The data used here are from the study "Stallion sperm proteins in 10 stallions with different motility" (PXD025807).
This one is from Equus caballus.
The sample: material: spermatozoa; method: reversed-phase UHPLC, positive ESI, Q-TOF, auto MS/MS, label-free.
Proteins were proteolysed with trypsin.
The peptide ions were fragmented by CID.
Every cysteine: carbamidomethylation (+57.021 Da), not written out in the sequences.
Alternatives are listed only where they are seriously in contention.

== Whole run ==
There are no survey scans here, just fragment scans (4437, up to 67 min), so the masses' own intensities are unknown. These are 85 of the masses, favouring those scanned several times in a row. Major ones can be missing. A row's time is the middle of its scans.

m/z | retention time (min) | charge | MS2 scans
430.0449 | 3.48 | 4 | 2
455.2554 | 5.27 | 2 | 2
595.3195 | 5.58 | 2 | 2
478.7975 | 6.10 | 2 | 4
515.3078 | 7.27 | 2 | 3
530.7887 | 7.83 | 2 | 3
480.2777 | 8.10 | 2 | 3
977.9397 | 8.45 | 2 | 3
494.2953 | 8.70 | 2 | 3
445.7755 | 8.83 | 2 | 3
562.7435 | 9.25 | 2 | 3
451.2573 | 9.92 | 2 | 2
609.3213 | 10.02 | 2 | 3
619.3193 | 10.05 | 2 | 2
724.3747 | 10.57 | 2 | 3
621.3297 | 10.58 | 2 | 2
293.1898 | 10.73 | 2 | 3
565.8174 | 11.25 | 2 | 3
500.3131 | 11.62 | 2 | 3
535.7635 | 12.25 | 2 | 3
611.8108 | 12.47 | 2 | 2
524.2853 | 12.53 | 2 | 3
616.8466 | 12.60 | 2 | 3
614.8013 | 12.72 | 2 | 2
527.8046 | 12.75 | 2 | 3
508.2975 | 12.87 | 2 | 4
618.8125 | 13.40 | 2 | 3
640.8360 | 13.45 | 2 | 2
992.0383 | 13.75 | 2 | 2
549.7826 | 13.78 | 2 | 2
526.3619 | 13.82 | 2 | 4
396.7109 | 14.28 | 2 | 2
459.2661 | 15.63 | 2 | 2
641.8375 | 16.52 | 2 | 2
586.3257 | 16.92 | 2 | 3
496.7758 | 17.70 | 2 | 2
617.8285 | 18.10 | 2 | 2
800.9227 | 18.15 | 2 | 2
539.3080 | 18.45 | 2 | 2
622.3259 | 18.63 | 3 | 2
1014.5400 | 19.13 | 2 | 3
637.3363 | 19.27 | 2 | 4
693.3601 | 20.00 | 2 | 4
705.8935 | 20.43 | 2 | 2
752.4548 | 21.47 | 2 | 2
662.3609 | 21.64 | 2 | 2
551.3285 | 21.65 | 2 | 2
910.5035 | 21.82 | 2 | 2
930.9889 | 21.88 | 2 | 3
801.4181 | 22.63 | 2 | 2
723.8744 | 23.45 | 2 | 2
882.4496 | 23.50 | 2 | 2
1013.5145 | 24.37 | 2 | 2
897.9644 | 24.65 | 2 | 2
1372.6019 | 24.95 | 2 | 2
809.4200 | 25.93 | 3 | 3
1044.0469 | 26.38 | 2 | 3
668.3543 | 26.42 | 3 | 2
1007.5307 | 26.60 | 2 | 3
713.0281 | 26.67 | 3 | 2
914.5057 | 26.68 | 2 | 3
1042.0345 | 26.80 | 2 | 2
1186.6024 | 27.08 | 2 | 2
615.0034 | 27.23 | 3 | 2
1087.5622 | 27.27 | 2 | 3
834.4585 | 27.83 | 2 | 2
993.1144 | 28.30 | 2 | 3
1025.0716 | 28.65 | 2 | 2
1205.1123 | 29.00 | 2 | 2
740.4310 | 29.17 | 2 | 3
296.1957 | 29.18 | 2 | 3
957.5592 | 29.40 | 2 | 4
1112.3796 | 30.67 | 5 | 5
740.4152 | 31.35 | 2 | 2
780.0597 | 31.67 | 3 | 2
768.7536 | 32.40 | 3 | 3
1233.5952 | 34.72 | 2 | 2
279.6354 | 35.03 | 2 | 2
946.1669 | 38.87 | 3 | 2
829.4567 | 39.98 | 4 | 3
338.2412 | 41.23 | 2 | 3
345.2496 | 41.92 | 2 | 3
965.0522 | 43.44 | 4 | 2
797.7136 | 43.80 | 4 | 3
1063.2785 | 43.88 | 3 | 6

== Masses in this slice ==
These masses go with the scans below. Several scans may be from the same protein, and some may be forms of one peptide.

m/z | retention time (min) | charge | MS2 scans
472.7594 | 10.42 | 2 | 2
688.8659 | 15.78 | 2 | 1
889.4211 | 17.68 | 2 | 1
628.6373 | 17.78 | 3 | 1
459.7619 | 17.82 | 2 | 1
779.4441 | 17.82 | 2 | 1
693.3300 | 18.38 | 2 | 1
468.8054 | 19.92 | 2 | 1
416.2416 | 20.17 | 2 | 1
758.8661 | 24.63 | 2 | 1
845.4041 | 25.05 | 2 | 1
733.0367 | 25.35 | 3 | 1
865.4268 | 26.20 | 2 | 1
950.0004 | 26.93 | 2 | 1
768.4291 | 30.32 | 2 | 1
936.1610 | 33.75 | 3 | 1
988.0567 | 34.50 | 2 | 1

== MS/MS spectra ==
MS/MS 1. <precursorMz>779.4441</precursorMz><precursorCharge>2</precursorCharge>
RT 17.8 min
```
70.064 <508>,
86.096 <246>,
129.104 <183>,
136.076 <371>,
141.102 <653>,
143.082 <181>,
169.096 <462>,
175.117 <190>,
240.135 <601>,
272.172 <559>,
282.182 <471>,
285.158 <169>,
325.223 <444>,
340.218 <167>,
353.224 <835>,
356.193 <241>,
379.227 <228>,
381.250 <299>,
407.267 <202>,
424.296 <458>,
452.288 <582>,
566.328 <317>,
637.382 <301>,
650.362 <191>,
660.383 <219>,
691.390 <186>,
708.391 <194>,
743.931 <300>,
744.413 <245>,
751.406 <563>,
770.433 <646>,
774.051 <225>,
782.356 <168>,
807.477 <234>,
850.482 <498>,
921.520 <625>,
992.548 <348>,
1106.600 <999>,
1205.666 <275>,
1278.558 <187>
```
Peaks accounted for: 175.12: y1, 272.17: y2, 992.55: y10, 743.93: y15^2, 169.10: b2, 282.18: b3, 141.10: a2, 770.43: precursor-H2O^2, 70.06: P immonium, 86.10: L/I immonium
Candidate: APLGRAVPGLPGAEPR - 85%
Source protein: TATA box-binding protein-like 1 (TBPL1, A0A9L0S022)

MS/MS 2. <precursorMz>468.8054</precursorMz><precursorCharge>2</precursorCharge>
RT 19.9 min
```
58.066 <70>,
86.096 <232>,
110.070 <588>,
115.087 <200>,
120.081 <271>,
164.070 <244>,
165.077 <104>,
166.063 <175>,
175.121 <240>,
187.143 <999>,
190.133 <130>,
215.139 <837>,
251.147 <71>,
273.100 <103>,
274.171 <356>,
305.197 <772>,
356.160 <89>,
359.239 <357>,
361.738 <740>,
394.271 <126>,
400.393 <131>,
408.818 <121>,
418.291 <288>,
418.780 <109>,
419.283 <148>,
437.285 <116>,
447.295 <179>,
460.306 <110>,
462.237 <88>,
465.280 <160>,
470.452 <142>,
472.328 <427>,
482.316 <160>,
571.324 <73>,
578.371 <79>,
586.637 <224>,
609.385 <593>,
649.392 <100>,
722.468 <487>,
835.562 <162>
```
Peaks accounted for: 175.12: y1, 359.24: y3, 472.33: y4, 609.39: y5, 305.20: y5^2, 722.47: y6, 361.74: y6^2, 835.56: y7, 215.14: b2, 465.28: b4, 578.37: b5, 649.39: b6, 187.14: a2, 437.29: a4, 86.10: L/I immonium, 110.07: H immonium
Candidate: TLLHLALR - 99%
Source protein: IQ motif containing F5 (IQCF5, F6PJS5)

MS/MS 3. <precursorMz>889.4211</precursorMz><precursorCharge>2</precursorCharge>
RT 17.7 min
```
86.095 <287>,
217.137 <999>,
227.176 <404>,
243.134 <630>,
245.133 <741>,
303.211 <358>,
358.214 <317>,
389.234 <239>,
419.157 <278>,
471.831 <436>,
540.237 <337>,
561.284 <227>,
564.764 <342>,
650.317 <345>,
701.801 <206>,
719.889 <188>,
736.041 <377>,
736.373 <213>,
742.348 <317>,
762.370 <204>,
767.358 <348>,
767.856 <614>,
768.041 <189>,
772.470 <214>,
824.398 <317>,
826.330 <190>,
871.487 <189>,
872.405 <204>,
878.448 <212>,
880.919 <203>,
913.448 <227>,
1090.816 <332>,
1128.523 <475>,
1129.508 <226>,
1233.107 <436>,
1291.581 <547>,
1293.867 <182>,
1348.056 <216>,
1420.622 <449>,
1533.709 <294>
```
Peaks accounted for: 303.21: y2, 1128.52: y9, 564.76: y9^2, 1291.58: y10, 1420.62: y11, 1533.71: y12, 767.36: y12^2, 245.13: b2, 358.21: b3, 650.32: b5, 701.80: y11-H2O^2, 217.14: a2, 880.92: precursor-NH3^2, 227.18: internal LL, 243.13: internal LE, 86.10: L/I immonium, 767.86: y12^2 iso1
Candidate: MLLEYTDTSYEEKR - 90%
Source protein: Glutathione S-transferase (A0A9L0SB09)

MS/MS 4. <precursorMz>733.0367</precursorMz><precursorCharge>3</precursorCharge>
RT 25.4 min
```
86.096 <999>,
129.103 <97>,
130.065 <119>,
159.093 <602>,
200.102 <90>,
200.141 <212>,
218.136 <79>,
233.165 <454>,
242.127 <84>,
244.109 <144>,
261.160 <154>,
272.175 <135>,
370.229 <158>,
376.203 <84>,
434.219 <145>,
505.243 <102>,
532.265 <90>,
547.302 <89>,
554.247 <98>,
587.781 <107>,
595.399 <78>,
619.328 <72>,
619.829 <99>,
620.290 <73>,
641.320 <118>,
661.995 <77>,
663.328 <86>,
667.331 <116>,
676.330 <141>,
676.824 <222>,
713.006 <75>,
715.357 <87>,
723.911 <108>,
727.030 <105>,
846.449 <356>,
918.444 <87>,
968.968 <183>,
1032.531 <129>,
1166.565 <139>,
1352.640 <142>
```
Peaks accounted for: 434.22: y4, 547.30: y5, 846.45: y8, 1032.53: y9, 918.44: y16^2, 968.97: y17^2, 261.16: b2, 676.33: b11^2, 715.36: y7-H2O, 233.17: a2, 727.03: precursor-H2O^3, 244.11: internal GW, 86.10: L/I immonium, 159.09: W immonium
Candidate: IFTYRDPNTGWIGELGAMR - 90%
Source protein: L-amino-acid oxidase (IL4I1, A0A5F5PJ15)

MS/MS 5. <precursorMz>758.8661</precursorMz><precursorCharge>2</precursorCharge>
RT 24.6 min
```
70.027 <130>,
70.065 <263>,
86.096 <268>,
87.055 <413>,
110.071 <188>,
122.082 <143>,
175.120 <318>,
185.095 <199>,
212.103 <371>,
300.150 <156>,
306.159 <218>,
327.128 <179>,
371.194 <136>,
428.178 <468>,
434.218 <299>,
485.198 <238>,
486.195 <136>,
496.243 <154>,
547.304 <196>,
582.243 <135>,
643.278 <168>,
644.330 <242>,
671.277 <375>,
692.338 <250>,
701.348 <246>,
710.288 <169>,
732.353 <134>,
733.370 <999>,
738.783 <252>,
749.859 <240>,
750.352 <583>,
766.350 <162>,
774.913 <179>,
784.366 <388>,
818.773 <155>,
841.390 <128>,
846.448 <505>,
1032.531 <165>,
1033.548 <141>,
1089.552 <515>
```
Relative to scan 4, this peptide measures about 680.37 Da lighter. The peaks in common include that scan's y4, y5, y8 and y9.
Peaks accounted for: 175.12: y1, 306.16: y2, 434.22: y4, 547.30: y5, 733.37: y7, 846.45: y8, 1032.53: y9, 1089.55: y10, 701.35: y13^2, 327.13: b3, 428.18: b4, 485.20: b5, 671.28: b6, 784.37: b7, 841.39: b8, 692.34: y13-H2O^2, 766.35: b7-H2O, 185.10: a2, 749.86: precursor-H2O^2, 750.35: precursor-NH3^2, 212.10: internal PN, 371.19: internal ELGA, 70.07: P immonium, 86.10: L/I immonium, 87.06: N immonium
Candidate: DPNTGWIGELGAMR - 99%
Source protein: L-amino-acid oxidase (IL4I1, A0A5F5PJ15)

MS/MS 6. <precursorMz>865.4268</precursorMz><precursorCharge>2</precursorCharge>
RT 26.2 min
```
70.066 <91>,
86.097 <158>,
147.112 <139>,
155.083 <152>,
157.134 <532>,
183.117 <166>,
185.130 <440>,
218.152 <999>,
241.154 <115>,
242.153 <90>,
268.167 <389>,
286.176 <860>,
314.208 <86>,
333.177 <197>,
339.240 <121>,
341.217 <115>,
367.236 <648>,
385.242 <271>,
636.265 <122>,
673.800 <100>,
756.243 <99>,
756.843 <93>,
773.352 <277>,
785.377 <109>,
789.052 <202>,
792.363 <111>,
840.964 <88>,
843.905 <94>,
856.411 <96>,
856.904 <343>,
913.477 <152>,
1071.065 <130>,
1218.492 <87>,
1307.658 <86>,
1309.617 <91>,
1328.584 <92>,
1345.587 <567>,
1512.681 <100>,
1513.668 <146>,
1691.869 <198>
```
Peaks accounted for: 147.11: y1, 218.15: y2, 333.18: y3, 1345.59: y11, 773.35: y13^2, 185.13: b2, 286.18: b3, 385.24: b4, 1512.68: b13, 1328.58: y11-NH3, 268.17: b3-H2O, 367.24: b4-H2O, 157.13: a2, 856.41: precursor-H2O^2, 856.90: precursor-NH3^2, 314.21: internal LTV, 70.07: P immonium, 86.10: L/I immonium
Candidate: ALTVPELTQQM[Oxidation]FDAK with a sodium ion in place of a proton (+21.982 Da) (unlocalised) - 40%
Source protein: Tubulin beta chain (TUBB4A, A0A3Q2H3R5), if the peptide is right

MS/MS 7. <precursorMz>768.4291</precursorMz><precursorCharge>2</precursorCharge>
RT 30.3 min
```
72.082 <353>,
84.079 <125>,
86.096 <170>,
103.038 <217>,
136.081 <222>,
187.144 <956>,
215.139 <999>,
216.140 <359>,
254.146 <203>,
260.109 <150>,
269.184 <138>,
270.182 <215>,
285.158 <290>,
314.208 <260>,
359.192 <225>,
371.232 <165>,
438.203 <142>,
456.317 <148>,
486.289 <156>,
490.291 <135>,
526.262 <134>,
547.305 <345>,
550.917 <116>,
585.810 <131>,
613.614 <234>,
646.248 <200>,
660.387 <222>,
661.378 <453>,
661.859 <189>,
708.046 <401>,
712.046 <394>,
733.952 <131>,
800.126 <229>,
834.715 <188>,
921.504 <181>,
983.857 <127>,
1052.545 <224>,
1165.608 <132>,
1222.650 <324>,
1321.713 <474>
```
Peaks accounted for: 490.29: y4, 547.31: y5, 660.39: y6, 921.50: y8, 1052.55: y9, 1165.61: y10, 1222.65: y11, 1321.71: y12, 215.14: b2, 314.21: b3, 371.23: b4, 359.19: y3-H2O, 187.14: a2, 270.18: internal IVG, 72.08: V immonium, 84.08: K-NH3 immonium, 86.10: L/I immonium
Candidate: TIVGLMNFIGLETK - 99%
Source protein: Dpy-19 like 2 (DPY19L2, A0A3Q2GVU4)

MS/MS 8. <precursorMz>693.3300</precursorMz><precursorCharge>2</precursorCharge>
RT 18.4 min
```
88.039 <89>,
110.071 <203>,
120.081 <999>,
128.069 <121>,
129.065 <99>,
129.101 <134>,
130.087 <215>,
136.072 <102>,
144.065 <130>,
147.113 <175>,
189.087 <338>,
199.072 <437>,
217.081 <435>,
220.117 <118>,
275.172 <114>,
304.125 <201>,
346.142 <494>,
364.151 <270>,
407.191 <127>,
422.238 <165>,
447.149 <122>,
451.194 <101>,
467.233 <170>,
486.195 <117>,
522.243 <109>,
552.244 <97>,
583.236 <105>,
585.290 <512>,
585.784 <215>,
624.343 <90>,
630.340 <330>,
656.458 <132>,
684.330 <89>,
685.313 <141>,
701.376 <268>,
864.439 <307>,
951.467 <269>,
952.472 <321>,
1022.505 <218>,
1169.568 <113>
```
Peaks accounted for: 147.11: y1, 275.17: y2, 422.24: y3, 630.34: y5, 701.38: y6, 864.44: y7, 951.47: y8, 1022.51: y9, 1169.57: y10, 585.29: y10^2, 217.08: b2, 364.15: b3, 129.10: y1-H2O, 130.09: y1-NH3, 467.23: y8-H2O^2, 199.07: b2-H2O, 346.14: b3-H2O, 88.04: a1, 189.09: a2, 684.33: precursor-H2O^2, 407.19: internal TFAS, 110.07: H immonium, 120.08: F immonium, 952.47: y8 iso1
Candidate: DTFASYAAHFQK - 99%
Source protein: Izumo sperm-oocyte fusion 1 (IZUMO1, A0A3Q2KUM8)

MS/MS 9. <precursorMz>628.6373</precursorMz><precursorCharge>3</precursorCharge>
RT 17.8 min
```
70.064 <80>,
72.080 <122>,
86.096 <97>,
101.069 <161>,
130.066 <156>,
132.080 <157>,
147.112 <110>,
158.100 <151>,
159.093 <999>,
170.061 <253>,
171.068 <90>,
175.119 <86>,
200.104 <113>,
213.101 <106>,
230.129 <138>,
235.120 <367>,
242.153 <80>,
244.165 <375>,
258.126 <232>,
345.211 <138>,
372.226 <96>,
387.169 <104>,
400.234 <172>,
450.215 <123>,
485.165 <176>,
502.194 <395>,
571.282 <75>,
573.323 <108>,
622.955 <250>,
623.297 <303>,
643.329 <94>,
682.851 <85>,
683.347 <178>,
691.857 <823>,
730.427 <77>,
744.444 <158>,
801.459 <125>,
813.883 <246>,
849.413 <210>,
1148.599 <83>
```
Peaks accounted for: 147.11: y1, 244.17: y2, 345.21: y3, 573.32: y5, 1148.60: y11, 643.33: y12^2, 691.86: y13^2, 813.88: y15^2, 849.41: y16^2, 258.13: b2, 387.17: b3, 502.19: b4, 801.46: y7-H2O, 682.85: y13-H2O^2, 683.35: y13-NH3^2, 230.13: a2, 622.96: precursor-NH3^3, 235.12: internal PH, 70.06: P immonium, 72.08: V immonium, 101.07: Q immonium, 159.09: W immonium
Candidate: WAEDPHSQGGFVVETPK - 99%
Source protein: L-amino-acid oxidase (IL4I1, A0A5F5PJ15)

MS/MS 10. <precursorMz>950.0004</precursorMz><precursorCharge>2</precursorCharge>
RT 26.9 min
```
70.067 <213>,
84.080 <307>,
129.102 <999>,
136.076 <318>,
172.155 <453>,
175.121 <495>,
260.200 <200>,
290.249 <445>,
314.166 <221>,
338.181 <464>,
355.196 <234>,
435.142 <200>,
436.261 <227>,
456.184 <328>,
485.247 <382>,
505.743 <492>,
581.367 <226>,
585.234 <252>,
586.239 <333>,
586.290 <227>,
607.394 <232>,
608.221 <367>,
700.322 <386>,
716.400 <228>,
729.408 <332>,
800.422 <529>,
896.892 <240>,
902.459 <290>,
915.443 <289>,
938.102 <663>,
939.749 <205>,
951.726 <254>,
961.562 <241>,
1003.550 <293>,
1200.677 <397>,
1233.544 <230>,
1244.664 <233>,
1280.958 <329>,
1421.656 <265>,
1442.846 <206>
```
Peaks accounted for: 175.12: y1, 338.18: y2, 485.25: y3, 70.07: P immonium, 84.08: K-NH3 immonium, 136.08: Y immonium
Candidate: KGPISVAINAFGMQFYR - 60%
Source protein: Cathepsin F (CTSF, A0A9L0THH0), if the peptide is right

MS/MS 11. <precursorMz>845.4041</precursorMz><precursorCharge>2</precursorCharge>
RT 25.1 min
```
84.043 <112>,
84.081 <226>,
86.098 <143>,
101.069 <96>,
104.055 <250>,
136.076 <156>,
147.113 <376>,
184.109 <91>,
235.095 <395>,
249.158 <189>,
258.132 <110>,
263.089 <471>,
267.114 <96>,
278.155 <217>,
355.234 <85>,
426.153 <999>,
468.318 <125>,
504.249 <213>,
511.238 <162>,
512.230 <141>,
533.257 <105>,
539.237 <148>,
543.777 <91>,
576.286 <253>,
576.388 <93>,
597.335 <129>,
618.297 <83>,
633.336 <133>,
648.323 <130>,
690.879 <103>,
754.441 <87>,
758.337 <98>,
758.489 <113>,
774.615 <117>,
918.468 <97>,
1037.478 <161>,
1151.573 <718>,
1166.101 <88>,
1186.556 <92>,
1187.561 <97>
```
Peaks accounted for: 147.11: y1, 278.16: y2, 504.25: y4, 618.30: y5, 1151.57: y9, 576.29: y9^2, 263.09: b2, 426.15: b3, 539.24: b4, 1186.56: b9, 1037.48: y8-NH3, 235.10: a2, 511.24: a4, 648.32: internal PHWIN, 84.08: K-NH3 immonium, 86.10: L/I immonium, 104.06: M immonium, 136.08: Y immonium, 1187.56: b9 iso1
Candidate: MMYIPHWINPEMK - 99%
Source protein: SPATA31-like domain-containing protein (A0A5F5PL06)

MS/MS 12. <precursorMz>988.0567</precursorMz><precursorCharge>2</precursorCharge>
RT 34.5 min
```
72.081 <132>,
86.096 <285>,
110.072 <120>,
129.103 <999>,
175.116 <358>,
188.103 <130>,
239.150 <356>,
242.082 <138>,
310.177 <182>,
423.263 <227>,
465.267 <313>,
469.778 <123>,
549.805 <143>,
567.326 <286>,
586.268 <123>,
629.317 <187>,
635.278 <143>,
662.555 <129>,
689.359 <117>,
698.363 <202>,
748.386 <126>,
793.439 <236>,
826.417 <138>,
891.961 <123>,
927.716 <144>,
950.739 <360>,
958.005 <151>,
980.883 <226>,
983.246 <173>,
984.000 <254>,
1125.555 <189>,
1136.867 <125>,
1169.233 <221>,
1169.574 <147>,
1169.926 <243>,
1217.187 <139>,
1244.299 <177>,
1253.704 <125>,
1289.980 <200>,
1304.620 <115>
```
Peaks accounted for: 310.18: y2, 423.26: y3, 567.33: b5, 1253.70: b11, 129.10: y1-H2O, 239.15: b2-NH3, 72.08: V immonium, 86.10: L/I immonium
Candidate: VRPVDPIEYLALWIYK - 90%
Source protein: DPY30 domain-containing protein 1 (DYDC1, A0A9L0RAW1)

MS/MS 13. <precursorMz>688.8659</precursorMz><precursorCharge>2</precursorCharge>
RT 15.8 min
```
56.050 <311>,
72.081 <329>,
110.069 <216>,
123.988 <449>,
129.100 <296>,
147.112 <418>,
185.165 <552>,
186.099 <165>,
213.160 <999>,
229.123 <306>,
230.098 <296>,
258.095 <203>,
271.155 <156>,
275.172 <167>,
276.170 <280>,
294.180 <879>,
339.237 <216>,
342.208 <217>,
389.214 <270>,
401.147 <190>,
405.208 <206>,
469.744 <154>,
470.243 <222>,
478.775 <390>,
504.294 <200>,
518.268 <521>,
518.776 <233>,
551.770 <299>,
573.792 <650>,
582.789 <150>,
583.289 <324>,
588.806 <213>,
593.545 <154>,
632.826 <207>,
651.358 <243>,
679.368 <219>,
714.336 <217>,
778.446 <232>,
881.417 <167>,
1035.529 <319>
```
Peaks accounted for: 147.11: y1, 294.18: y2, 778.45: y7, 469.74: y8^2, 1035.53: y9, 518.27: y9^2, 582.79: y10^2, 213.16: b2, 342.21: b3, 276.17: y2-H2O, 573.79: y10-H2O^2, 185.17: a2, 72.08: V immonium
Candidate: LVEPCKEAGVFK - 99%
Source protein: Sperm acrosome developmental regulator (TSC22D4, A0A3Q2GUM4)

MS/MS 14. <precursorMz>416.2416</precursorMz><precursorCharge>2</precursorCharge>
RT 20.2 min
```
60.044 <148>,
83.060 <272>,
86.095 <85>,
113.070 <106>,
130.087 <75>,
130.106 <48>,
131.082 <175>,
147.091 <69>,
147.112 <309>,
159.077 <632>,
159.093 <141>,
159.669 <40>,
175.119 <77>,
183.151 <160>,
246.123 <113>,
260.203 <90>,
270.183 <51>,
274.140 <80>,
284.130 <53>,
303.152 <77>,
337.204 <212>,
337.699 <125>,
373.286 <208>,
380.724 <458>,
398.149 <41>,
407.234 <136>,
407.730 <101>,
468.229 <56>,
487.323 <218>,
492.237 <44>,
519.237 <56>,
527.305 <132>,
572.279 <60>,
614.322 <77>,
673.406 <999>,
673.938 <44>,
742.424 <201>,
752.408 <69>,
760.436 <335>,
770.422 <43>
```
Peaks accounted for: 147.11: y1, 373.29: y3, 487.32: y4, 673.41: y5, 337.20: y5^2, 760.44: y6, 380.72: y6^2, 159.08: b2, 572.28: b5, 130.09: y1-NH3, 742.42: y6-H2O, 131.08: a2, 407.23: precursor-H2O^2, 407.73: precursor-NH3^2, 60.04: S immonium, 86.10: L/I immonium, 159.09: W immonium
Candidate: ASWNLLK - 99%
Source protein: Izumo sperm-oocyte fusion 1 (IZUMO1, A0A3Q2KUM8)

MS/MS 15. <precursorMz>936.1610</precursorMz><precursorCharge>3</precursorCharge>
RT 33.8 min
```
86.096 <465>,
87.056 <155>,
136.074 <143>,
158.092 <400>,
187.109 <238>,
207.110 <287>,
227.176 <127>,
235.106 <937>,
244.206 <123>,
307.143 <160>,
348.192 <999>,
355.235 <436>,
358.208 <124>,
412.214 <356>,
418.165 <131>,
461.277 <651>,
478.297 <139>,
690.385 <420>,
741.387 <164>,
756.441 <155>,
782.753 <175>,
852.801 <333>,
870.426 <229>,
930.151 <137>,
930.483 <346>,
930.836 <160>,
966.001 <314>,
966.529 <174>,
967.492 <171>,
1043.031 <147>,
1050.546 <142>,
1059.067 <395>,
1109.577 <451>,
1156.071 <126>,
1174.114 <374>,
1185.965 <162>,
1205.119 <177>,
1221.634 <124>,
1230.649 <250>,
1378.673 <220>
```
Peaks accounted for: 966.00: y16^2, 1059.07: y18^2, 1109.58: y19^2, 235.11: b2, 348.19: b3, 461.28: b4, 690.39: b6, 1050.55: y18-NH3^2, 1221.63: y21-NH3^2, 207.11: a2, 930.15: precursor-H2O^3, 930.48: precursor-NH3^3, 187.11: internal SV, 227.18: internal LL, 355.24: internal LLQ, 86.10: L/I immonium, 87.06: N immonium, 136.07: Y immonium
Candidate: AYLLQTSVNCNLSLYEHLVNLLTK - 90%
Source protein: Radial spoke head 6 homolog A (RSPH6A, A0A5F5PIM7)

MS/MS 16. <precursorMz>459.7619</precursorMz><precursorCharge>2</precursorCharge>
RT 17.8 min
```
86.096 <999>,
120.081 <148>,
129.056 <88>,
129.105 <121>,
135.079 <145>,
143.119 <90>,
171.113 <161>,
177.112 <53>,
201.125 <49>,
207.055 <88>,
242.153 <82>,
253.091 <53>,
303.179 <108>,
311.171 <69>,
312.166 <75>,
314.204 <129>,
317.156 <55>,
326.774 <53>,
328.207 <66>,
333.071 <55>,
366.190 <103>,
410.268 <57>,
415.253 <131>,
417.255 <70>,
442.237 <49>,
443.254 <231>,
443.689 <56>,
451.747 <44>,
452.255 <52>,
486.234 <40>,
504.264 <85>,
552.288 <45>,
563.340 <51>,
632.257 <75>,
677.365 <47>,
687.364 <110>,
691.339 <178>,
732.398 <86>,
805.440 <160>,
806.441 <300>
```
Peaks accounted for: 303.18: y2, 563.34: y4, 677.37: y5, 805.44: y7, 171.11: b2, 242.15: b3, 366.19: y6-NH3^2, 486.23: b5-NH3, 143.12: a2, 86.10: L/I immonium, 120.08: F immonium
Candidate: IGANFLQR - 98%
Source protein: Aspartate aminotransferase, mitochondrial (GOT2, P08907)

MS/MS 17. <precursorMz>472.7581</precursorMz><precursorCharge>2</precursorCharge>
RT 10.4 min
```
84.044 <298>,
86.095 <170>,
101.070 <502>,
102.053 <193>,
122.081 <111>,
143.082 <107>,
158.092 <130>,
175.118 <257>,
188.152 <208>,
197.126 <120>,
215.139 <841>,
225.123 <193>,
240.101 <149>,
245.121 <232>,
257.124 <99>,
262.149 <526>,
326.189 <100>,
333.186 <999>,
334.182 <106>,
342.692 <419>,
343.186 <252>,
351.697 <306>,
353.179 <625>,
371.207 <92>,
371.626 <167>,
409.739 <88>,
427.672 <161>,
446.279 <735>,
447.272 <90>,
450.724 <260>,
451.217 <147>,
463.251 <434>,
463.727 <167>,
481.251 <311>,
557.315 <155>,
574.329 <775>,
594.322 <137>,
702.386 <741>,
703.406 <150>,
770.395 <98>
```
Peaks accounted for: 175.12: y1, 262.15: y2, 333.19: y3, 574.33: y5, 702.39: y6, 351.70: y6^2, 770.40: b7, 158.09: y1-NH3, 245.12: y2-NH3, 342.69: y6-H2O^2, 343.19: y6-NH3^2, 225.12: b2-H2O, 353.18: b3-H2O, 594.32: b5-H2O, 102.05: a1, 215.14: a2, 257.12: internal QQ, 84.04: E-H2O immonium, 86.10: L/I immonium, 101.07: Q immonium
Candidate: ELQQLASR - 90%
Source protein: Sperm acrosome developmental regulator (TSC22D4, A0A3Q2GUM4)

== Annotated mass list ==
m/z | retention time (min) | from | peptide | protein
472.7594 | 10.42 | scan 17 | ELQQLASR | TSC22D4
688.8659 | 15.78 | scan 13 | LVEPCKEAGVFK | TSC22D4
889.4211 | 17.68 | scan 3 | MLLEYTDTSYEEKR | Glutathione S-transferase (A0A9L0SB09)
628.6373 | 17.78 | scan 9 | WAEDPHSQGGFVVETPK | IL4I1
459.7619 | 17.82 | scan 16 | IGANFLQR | GOT2
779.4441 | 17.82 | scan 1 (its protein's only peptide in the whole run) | APLGRAVPGLPGAEPR | TBPL1 (rests on one peptide)
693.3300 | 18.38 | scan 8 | DTFASYAAHFQK | IZUMO1
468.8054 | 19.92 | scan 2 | TLLHLALR | IQCF5
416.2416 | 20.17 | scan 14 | ASWNLLK | IZUMO1
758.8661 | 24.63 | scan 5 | DPNTGWIGELGAMR | IL4I1
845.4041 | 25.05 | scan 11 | MMYIPHWINPEMK | SPATA31-like domain-containing protein (A0A5F5PL06)
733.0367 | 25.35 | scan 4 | IFTYRDPNTGWIGELGAMR | IL4I1
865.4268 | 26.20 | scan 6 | ALTVPELTQQM[Oxidation]FDAK, carrying a sodium ion in place of a proton (+21.982 Da) at an undetermined site (only a guess) | TUBB4A, if the peptide is right
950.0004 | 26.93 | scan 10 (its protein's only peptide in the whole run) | KGPISVAINAFGMQFYR (uncertain) | CTSF, if the peptide is right (rests on one peptide)
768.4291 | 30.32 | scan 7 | TIVGLMNFIGLETK | DPY19L2
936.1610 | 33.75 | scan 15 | AYLLQTSVNCNLSLYEHLVNLLTK | RSPH6A
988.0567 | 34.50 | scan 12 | VRPVDPIEYLALWIYK | DYDC1

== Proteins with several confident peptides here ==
- Scans 4, 5 and 9: 3 peptides of L-amino-acid oxidase (IL4I1, A0A5F5PJ15). These scans cover residues 120-138 and 466-482 of its 581 residues.
- Scans 8 and 14: 2 peptides of Izumo sperm-oocyte fusion 1 (IZUMO1, A0A3Q2KUM8). These scans cover residues 86-92 and 120-131 of its 358 residues.
- Scans 13 and 17: 2 peptides of Sperm acrosome developmental regulator (TSC22D4, A0A3Q2GUM4). These scans cover residues 55-66 and 165-172 of its 204 residues.